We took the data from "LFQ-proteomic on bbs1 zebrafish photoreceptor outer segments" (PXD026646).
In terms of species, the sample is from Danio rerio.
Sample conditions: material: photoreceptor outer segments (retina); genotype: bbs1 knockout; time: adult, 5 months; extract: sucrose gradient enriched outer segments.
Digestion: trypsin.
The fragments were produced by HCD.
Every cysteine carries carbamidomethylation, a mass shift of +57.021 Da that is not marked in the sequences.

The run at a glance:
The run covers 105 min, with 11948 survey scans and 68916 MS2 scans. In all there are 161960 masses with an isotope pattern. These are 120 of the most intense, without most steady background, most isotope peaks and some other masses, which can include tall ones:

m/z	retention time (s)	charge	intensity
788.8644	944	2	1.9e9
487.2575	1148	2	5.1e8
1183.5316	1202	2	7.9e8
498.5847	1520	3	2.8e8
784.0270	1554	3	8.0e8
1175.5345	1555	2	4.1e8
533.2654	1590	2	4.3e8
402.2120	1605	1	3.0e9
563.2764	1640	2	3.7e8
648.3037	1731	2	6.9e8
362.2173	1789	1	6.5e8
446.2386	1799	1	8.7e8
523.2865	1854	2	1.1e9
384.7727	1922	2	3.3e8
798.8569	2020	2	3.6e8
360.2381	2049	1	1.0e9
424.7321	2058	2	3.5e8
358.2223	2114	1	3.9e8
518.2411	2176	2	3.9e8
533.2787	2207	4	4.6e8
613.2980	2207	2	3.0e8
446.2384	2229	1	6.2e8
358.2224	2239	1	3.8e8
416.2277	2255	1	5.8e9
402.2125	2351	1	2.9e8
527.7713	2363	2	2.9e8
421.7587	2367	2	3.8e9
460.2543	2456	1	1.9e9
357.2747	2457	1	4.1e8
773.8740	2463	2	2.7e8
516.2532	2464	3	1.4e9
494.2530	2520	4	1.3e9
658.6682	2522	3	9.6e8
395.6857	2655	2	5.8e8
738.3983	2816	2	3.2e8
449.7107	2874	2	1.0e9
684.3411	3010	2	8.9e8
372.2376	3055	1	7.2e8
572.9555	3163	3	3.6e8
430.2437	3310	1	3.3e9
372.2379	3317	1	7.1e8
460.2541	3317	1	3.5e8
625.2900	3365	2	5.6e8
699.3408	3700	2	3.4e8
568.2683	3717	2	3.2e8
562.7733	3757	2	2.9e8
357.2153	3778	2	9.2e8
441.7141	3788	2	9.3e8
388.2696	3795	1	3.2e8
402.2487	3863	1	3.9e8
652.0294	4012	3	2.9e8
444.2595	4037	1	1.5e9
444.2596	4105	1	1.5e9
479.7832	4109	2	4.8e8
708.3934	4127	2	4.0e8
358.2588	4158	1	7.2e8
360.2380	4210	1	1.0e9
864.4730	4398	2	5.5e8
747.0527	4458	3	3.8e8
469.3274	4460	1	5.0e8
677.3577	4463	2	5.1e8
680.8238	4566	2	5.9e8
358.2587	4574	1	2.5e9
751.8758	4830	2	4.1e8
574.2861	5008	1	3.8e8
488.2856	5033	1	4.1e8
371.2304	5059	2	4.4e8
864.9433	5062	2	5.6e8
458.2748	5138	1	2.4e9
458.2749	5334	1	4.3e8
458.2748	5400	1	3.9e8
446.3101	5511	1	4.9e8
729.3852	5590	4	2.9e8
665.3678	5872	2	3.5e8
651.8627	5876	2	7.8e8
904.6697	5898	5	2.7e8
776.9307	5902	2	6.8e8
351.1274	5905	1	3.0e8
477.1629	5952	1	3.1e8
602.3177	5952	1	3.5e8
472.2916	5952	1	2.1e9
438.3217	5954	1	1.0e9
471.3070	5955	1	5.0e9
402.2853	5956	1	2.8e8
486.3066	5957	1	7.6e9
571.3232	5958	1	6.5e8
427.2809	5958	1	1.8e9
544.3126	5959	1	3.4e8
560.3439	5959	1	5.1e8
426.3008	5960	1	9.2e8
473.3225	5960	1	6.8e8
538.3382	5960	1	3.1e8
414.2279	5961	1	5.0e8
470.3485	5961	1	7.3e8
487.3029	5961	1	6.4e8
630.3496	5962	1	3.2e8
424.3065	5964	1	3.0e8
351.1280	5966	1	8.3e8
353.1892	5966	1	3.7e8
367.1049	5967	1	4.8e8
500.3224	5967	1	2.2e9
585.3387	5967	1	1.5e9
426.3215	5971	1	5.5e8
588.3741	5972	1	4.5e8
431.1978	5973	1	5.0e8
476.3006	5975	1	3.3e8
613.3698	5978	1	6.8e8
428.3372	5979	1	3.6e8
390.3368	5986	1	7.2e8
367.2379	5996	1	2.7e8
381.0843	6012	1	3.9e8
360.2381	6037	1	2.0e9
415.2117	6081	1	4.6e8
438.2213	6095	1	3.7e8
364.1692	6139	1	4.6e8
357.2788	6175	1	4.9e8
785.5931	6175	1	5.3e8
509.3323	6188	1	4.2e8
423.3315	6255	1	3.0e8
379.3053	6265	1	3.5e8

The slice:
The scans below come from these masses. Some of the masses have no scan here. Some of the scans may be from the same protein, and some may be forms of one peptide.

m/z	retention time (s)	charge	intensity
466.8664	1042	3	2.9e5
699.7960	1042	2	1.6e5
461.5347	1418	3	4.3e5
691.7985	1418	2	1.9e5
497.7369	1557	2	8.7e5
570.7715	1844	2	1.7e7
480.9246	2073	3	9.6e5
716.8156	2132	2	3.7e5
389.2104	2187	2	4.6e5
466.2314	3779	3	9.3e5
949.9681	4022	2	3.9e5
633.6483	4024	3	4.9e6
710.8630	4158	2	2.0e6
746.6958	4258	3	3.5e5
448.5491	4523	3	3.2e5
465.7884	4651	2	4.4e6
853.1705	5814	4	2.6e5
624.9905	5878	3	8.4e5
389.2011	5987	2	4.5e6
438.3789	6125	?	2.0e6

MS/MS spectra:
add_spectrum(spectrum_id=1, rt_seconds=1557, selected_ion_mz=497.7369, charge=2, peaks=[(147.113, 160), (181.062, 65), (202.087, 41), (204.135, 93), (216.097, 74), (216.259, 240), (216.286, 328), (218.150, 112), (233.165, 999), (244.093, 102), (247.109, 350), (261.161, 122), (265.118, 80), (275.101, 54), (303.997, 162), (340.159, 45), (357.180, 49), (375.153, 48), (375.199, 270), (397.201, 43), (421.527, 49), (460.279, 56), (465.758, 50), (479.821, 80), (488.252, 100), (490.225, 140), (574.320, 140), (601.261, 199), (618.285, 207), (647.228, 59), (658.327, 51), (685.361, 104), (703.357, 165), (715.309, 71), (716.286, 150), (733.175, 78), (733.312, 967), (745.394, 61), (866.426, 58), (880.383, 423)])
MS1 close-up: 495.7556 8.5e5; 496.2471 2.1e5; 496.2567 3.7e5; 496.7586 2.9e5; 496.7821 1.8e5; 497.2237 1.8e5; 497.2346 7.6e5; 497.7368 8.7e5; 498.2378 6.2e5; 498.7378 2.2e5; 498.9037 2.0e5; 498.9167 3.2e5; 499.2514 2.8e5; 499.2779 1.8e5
Explained peaks: y1+ +K = 147.11, y2+ +G = 204.14, y4+ +GN = 375.20, y5+ +D = 490.23, y6+ +Q = 618.29, y7+ +D = 733.31, y8+ +F = 880.38, b2+ +LF = 261.16, y7-H2O+ = 715.31, y7-NH3+ = 716.29, b5-H2O+ = 601.26, a2+ = 233.17, internal DQ-CO = 216.10, internal DQ = 244.09
Putative IDs: {"LFDQDGNGK at M+1": 0.99}

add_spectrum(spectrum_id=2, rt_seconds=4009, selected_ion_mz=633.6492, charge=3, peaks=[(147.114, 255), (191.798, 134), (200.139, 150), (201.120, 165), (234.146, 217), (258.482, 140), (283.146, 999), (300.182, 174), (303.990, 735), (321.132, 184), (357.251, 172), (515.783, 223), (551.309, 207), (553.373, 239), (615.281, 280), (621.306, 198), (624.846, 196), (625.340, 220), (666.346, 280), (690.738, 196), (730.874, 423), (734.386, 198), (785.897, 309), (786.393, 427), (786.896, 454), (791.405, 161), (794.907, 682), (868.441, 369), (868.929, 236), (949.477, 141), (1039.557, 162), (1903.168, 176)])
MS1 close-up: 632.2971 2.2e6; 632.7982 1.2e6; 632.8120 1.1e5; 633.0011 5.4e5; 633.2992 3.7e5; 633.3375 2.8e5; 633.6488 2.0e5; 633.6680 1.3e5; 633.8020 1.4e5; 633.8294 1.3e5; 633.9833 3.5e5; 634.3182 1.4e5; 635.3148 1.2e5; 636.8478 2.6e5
Explained peaks: y1+ +K = 147.11, y2+ +S = 234.15, y9++ = 515.78, y10++ +A = 551.31, y12++ +TE = 666.35, y13++ +E = 730.87, y14++ +Q = 794.91, y15++ +F = 868.44, y14-H2O++ = 785.90, y14-NH3++ = 786.39, a2+ = 283.15, y14-NH3++ isotope = 786.90
Putative IDs: {"YFQETEAPRPADFLSK": 0.99}

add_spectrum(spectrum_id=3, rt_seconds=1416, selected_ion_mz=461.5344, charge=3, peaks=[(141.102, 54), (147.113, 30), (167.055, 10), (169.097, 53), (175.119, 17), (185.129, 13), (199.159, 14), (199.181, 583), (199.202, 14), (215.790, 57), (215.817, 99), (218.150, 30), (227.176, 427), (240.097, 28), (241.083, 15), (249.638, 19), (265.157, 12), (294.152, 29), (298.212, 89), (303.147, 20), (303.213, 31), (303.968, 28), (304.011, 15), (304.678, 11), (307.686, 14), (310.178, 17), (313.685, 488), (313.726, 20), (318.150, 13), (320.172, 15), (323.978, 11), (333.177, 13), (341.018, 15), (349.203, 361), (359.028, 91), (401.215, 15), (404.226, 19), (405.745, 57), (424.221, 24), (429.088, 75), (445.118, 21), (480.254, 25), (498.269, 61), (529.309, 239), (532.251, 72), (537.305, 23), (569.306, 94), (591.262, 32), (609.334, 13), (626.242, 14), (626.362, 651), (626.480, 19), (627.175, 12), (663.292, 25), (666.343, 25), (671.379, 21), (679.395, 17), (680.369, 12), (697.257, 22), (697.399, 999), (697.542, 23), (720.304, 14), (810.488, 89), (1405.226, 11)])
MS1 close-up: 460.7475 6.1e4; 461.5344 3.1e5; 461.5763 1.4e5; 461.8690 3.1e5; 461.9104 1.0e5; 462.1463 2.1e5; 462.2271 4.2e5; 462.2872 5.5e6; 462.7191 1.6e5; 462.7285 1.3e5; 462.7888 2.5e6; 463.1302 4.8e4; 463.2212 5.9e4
Explained peaks: y1+ +K = 147.11, y2+ +A = 218.15, y3+ +D = 333.18, y5+ +EE = 591.26, y6+ +E = 720.30, b2+ +YR = 320.17, b4+ +PD = 532.25, b5+ +M = 663.29, b2-NH3+ = 303.15
Putative IDs: {"YRPDMEEEDAK": 0.90}

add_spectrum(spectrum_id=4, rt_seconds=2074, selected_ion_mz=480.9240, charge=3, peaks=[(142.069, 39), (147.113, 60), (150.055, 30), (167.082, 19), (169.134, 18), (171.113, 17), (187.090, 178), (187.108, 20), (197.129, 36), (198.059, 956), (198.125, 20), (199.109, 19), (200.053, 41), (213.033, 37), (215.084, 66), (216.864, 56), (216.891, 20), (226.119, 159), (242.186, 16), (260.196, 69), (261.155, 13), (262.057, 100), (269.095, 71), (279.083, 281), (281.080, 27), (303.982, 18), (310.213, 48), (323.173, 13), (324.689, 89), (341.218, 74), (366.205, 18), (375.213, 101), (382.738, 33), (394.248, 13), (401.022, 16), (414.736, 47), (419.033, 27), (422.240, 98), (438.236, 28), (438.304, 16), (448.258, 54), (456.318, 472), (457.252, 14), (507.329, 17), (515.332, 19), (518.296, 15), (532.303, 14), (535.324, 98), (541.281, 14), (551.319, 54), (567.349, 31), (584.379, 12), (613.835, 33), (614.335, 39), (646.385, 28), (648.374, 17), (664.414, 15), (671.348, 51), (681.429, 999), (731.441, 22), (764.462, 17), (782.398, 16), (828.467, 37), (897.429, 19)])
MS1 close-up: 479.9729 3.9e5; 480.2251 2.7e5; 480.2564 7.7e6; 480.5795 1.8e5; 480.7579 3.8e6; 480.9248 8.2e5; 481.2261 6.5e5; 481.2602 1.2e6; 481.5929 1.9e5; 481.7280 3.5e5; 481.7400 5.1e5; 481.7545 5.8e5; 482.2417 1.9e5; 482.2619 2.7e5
Explained peaks: y1+ +K = 147.11, y2+ +N = 261.16, y9++ = 532.30, y10++ +Y = 613.84, y11++ +D = 671.35, a2+ = 187.11, y10++ isotope = 614.34
Putative IDs: {"VDYLRPHDIANK": 0.90}

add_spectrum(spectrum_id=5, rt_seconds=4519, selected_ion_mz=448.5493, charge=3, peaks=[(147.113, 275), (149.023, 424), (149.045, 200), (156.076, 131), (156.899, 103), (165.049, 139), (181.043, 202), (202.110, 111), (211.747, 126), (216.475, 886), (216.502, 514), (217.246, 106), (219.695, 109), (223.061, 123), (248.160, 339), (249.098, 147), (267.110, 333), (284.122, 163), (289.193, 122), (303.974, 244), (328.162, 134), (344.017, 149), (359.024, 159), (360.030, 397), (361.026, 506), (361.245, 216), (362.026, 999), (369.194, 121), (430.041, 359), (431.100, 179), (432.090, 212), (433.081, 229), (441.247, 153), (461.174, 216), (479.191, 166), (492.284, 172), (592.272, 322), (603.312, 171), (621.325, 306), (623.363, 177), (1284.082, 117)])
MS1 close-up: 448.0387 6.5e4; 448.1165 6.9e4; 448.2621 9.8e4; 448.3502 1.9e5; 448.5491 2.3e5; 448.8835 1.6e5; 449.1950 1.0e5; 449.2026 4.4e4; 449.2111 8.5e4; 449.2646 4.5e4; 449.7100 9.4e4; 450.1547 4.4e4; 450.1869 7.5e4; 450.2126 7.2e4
Explained peaks: y1+ +K = 147.11, y2+ +T = 248.16, y3+ +L = 361.25, y4+ +M = 492.28, y5+ +E = 621.33, b2+ +EH = 267.11, b4+ +PD = 479.19, b5+ +I = 592.27, y5-H2O+ = 603.31, b2-H2O+ = 249.10, b4-H2O+ = 461.17
Putative IDs: {"EHPDIMEMLTK": 0.99}

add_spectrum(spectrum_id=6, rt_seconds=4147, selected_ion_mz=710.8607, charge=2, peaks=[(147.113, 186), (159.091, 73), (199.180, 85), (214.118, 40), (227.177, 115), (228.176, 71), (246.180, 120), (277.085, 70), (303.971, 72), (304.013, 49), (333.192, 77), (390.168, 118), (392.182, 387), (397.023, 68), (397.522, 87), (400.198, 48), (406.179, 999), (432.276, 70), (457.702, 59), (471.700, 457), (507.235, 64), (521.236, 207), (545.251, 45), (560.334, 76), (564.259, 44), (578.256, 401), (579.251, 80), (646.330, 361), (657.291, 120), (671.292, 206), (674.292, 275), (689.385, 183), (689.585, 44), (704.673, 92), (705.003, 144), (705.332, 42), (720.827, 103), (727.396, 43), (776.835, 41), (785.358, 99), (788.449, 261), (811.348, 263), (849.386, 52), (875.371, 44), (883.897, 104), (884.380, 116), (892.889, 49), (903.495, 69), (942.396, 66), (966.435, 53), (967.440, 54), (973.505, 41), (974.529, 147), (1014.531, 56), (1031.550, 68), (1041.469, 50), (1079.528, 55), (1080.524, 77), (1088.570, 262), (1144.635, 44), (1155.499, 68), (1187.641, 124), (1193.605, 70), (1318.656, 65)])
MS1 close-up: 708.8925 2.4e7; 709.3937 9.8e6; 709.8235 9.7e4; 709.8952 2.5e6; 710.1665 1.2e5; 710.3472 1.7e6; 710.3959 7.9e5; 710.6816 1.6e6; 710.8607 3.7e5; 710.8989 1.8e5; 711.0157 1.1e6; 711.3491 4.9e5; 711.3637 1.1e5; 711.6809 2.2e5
Explained peaks: y1+ +K = 147.11, y2+ +W = 333.19, y7+ = 903.50, y8+ +Q = 1031.55, y9+ +L = 1144.64, b2+ +M[Oxidation]E = 277.09, b3+ +L = 390.17, y8-NH3+ = 1014.53, immonium W = 159.09
Putative IDs: {"M[Oxidation]ELQETIQVWK": 0.90}

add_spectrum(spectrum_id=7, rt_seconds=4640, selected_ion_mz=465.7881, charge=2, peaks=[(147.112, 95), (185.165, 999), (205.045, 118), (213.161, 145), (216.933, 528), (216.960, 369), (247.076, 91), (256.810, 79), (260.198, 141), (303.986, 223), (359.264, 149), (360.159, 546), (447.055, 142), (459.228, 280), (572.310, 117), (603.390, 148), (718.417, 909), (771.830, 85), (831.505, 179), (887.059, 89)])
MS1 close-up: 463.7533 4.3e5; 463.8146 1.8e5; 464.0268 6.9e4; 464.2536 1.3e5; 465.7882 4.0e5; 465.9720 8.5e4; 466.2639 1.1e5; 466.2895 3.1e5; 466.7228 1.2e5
Explained peaks: y1+ +K = 147.11, y2+ +I = 260.20, y3+ +V = 359.26, y5+ +ML = 603.39, y6+ +D = 718.42, y7+ +I = 831.51, b2+ +VI = 213.16, b4+ +DM = 459.23, b5+ +L = 572.31, a2+ = 185.17, internal DM = 247.08, internal IDM = 360.16
Putative IDs: {"VIDMLVIK": 0.99}

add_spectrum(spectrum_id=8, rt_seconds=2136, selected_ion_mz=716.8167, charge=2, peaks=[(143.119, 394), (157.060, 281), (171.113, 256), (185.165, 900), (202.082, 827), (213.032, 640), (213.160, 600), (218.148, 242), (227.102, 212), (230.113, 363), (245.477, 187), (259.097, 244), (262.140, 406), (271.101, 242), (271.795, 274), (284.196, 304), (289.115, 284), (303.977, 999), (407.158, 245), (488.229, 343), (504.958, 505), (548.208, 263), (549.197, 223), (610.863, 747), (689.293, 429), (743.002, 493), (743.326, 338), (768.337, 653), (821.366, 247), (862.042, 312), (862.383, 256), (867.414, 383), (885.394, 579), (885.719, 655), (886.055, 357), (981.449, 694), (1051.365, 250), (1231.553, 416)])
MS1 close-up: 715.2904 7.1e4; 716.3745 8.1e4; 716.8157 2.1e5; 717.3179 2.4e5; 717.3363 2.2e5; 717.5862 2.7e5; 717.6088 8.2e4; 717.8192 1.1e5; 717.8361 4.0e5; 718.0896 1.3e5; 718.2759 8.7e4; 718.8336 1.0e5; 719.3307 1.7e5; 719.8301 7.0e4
Explained peaks: y2+ +AK = 218.15, y6+ = 768.34, y7+ +V = 867.41, y8+ +N = 981.45, y10+ +SY = 1231.55, b2+ +SN = 202.08, b3+ +S = 289.12, b3-H2O+ = 271.10, b5-H2O+ = 548.21, b5-NH3+ = 549.20
Putative IDs: {"SNSYNVEEYEAK": 0.99}

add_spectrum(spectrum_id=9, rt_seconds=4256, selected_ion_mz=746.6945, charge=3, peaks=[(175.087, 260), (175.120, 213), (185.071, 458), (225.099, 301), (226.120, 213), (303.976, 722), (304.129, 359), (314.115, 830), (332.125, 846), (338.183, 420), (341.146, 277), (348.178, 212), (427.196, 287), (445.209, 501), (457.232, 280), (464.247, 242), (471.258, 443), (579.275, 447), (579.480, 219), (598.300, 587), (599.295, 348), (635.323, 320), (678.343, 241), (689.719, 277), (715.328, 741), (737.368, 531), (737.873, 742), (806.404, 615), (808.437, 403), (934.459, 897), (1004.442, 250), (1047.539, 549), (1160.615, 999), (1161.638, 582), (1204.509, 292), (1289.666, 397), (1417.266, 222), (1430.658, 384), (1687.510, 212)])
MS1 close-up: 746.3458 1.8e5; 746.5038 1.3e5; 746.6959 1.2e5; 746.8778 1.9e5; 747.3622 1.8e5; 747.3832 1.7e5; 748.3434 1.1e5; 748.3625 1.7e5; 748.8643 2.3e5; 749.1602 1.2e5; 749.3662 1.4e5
Explained peaks: y6+ = 635.32, y12++ = 715.33, b2+ +SH = 225.10, b3+ +I = 338.18, b5+ +PY = 598.30, b6++ +P = 348.18, b7+ +I = 808.44
Putative IDs: {"SHIPYPIPQDYQYGISCAK at M+1": 0.90}

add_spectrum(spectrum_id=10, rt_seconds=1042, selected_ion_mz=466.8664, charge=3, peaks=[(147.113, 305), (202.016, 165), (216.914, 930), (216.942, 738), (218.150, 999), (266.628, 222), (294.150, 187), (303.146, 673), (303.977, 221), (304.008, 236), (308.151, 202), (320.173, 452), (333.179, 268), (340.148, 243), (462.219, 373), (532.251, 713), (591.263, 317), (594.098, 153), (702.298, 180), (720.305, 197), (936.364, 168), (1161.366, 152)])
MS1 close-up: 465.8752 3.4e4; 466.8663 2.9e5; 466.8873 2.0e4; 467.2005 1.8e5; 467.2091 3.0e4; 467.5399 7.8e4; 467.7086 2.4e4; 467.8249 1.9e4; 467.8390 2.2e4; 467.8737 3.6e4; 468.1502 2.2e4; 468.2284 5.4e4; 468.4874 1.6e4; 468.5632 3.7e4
Relative to scan 3, the neutral mass is about 16.00 Da heavier. The peaks in common include that scan's b2+, b4+, y1+, y2+, y3+, y5+ and y6+.
Explained peaks: y1+ +K = 147.11, y2+ +A = 218.15, y3+ +D = 333.18, y4+ +E = 462.22, y5+ +E = 591.26, y6+ +E = 720.31, b2+ +YR = 320.17, b4+ +PD = 532.25, b4++ = 266.63, b5++ +M[Oxidation] = 340.15, y6-H2O+ = 702.30, b2-NH3+ = 303.15
Putative IDs: {"YRPDM[Oxidation]EEEDAK": 0.99}

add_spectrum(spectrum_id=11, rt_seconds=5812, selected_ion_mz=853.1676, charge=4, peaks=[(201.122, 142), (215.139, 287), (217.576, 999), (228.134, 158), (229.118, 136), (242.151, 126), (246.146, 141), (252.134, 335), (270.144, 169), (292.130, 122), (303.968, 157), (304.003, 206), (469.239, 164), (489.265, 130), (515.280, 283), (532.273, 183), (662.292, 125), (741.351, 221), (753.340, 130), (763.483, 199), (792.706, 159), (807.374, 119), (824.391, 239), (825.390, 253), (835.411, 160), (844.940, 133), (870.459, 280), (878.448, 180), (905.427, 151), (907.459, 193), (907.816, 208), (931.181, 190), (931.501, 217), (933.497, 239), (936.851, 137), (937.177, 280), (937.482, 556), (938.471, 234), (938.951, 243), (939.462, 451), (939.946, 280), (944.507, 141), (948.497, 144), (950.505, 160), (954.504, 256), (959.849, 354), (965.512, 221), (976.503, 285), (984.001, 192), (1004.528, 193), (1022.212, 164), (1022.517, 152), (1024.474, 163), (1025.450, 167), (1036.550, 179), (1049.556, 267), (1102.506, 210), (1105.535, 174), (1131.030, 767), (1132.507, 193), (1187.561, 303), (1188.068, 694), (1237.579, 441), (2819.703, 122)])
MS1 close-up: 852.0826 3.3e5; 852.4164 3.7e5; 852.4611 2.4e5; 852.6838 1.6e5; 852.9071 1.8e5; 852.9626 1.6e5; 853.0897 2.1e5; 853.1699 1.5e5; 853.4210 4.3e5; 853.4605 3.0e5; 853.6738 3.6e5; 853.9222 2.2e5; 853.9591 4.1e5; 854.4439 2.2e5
Explained peaks: y7+ = 741.35, y18++ = 1024.47, y20++ +GV = 1102.51, y21++ +G = 1131.03, y22++ +L = 1187.56, b2+ +YQ = 292.13, b8+ = 824.39, b9+ +L = 937.48, b10+ +V = 1036.55, b8-NH3+ = 807.37, b23-H2O++ = 1188.07, internal LGG = 228.13, internal IGA = 242.15, b8+ isotope = 825.39
Putative IDs: {"YQGYIGAALVLGGVDCTGPHLYSIYPHGSTDK": 0.90}

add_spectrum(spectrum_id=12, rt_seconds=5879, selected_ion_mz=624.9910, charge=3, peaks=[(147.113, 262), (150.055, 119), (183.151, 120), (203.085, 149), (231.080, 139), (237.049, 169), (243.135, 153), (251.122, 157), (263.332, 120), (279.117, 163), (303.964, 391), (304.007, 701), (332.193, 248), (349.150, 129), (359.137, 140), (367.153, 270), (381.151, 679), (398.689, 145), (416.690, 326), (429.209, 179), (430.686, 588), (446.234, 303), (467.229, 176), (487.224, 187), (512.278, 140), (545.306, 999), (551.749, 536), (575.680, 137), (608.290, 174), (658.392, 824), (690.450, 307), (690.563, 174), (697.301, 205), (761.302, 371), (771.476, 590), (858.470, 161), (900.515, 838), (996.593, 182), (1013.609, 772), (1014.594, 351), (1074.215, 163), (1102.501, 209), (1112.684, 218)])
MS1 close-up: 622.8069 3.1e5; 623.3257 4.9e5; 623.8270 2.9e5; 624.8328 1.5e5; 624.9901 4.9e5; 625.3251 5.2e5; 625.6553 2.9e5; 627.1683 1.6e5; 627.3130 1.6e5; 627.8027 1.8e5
Explained peaks: y1+ +K = 147.11, y3+ +GQ = 332.19, y4+ +N = 446.23, y5+ +V = 545.31, y6+ +I = 658.39, y7+ +I = 771.48, y8+ +E = 900.52, y9+ +L = 1013.61, y10+ +V = 1112.68, b6+ = 761.30, b6++ = 381.15, b7++ +V = 430.69, b8++ +L = 487.22, b9+ +E = 1102.50, b9++ = 551.75, b10++ +I = 608.29, y4-NH3+ = 429.21, b2-CH4SO+ = 231.08, b6-CH4SO+ = 697.30, internal LE = 243.14
Putative IDs: {"M[Oxidation]M[Oxidation]DLTHVLEIIVNGQK": 0.99}

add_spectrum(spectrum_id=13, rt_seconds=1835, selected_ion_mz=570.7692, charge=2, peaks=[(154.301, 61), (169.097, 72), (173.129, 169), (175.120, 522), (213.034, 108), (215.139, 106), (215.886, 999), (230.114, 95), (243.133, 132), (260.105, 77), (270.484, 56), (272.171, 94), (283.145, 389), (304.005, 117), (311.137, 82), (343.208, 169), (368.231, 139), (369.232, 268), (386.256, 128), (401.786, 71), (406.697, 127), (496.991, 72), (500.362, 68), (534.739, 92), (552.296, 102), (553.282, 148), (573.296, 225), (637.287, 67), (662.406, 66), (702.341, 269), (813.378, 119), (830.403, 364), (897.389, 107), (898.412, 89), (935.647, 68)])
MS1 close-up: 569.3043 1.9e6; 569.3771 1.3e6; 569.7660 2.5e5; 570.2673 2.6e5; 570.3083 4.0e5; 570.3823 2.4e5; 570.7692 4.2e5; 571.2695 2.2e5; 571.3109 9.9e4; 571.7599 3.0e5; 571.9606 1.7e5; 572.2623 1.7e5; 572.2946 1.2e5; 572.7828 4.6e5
Explained peaks: y1+ +R = 175.12, y2+ +P = 272.17, y3+ +A = 343.21, y5+ +TE = 573.30, y6+ +E = 702.34, y7+ +Q = 830.40, b2+ +YF = 311.14, y7-NH3+ = 813.38, y7-H2O++ = 406.70, a2+ = 283.15, internal AP = 169.10
Putative IDs: {"YFQETEAPR": 0.99}

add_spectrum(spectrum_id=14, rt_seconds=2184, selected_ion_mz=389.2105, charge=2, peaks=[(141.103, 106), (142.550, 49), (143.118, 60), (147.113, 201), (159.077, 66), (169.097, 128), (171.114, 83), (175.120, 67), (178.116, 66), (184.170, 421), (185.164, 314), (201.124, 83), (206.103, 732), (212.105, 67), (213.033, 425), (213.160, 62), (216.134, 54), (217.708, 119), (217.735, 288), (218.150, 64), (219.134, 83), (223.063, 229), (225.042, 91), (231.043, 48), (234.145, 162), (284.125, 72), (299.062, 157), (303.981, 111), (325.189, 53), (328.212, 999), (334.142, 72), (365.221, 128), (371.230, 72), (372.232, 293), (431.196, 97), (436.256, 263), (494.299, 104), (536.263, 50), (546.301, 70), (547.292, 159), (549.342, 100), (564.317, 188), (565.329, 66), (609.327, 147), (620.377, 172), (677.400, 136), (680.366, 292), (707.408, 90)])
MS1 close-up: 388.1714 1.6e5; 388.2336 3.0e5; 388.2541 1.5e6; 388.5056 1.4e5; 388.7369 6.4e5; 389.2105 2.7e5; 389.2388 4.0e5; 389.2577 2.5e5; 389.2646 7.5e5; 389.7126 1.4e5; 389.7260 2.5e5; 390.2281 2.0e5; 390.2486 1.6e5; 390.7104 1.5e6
Explained peaks: y1+ +K = 147.11, y2+ +S = 234.15, y4+ +FL = 494.30, y5+ +D = 609.33, y6+ +A = 680.37, b2+ +PA = 169.10, b3+ +D = 284.13, b4+ +F = 431.20, y2-H2O+ = 216.13, a2+ = 141.10
Putative IDs: {"PADFLSK": 0.99}

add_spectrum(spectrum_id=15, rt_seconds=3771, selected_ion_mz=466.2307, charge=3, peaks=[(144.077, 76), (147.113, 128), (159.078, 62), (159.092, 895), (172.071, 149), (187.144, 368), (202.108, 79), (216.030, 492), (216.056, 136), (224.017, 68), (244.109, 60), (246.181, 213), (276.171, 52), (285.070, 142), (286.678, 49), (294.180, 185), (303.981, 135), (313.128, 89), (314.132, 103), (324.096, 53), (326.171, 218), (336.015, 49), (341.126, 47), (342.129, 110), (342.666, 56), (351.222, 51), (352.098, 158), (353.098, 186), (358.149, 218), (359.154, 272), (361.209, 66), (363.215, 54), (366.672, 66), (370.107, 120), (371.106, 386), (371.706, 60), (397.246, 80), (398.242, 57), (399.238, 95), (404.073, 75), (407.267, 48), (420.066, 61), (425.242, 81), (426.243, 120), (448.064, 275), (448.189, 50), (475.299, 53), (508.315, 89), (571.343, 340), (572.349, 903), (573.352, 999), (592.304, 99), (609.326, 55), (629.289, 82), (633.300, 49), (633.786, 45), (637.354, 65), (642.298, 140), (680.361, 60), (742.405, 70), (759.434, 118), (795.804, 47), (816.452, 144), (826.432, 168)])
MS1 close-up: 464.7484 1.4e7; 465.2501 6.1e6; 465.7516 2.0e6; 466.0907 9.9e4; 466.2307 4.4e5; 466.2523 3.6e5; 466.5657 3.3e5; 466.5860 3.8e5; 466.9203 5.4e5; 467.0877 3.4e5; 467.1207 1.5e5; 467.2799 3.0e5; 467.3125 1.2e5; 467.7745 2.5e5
Explained peaks: y1+ +K = 147.11, y2+ +F = 294.18, y3+ +I = 407.27, y4+ +T = 508.32, y5+ +E = 637.35, y10++ = 642.30, b5+ = 629.29, y2-H2O+ = 276.17, y10-H2O++ = 633.30, y10-NH3++ = 633.79
Putative IDs: {"IDRDEMETIFK": 0.90}

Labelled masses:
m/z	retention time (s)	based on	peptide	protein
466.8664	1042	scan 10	YRPDM[Oxidation]EEEDAK	psmb7
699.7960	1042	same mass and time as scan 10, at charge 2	YRPDM[Oxidation]EEEDAK	psmb7
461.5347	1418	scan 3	YRPDMEEEDAK	psmb7
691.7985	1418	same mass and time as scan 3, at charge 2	YRPDMEEEDAK	psmb7
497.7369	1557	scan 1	LFDQDGNGK at M+1	guca1c
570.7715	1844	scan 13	YFQETEAPR	ndufa6
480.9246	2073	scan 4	VDYLRPHDIANK	psmb7
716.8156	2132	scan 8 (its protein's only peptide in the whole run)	SNSYNVEEYEAK	slc43a3a (rests on one peptide)
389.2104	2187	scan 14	PADFLSK	ndufa6
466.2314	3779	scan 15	IDRDEMETIFK	guca1c
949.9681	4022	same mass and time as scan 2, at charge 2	YFQETEAPRPADFLSK	ndufa6
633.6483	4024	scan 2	YFQETEAPRPADFLSK	ndufa6
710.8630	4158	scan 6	M[Oxidation]ELQETIQVWK	ndufa6
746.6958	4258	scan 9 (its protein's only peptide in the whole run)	SHIPYPIPQDYQYGISCAK at M+1	slc43a3a (rests on one peptide)
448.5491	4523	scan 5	EHPDIMEMLTK	guca1c
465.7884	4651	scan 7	VIDMLVIK	ndufa6
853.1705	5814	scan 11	YQGYIGAALVLGGVDCTGPHLYSIYPHGSTDK	psmb7
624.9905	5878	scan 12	M[Oxidation]M[Oxidation]DLTHVLEIIVNGQK	guca1c
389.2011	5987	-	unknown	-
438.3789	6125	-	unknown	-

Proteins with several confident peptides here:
- Scans 1, 5, 12 and 15: 4 peptides of Guanylate cyclase activator 1C (guca1c, Q8UUX9). These scans cover residues 96-115 and 158-184 of its 188 residues.
- Scans 2, 6, 7, 13 and 14: 5 peptides of NADH dehydrogenase [ubiquinone] 1 alpha subcomplex subunit 6 (ndufa6, Q8AW03). These scans cover residues 78-85, 88-98 and 106-121 of its 128 residues.
- Scans 3, 4, 10 and 11: 3 peptides of Proteasome subunit beta (psmb7, A0A8M9PQK9). These scans cover residues 133-164, 185-195 and 226-237 of its 286 residues.
- Scans 8 and 9: 2 peptides of Solute carrier family 43 member 3 isoform X1 (slc43a3a, E7F4C3). These scans cover residues 214-244 of its 505 residues.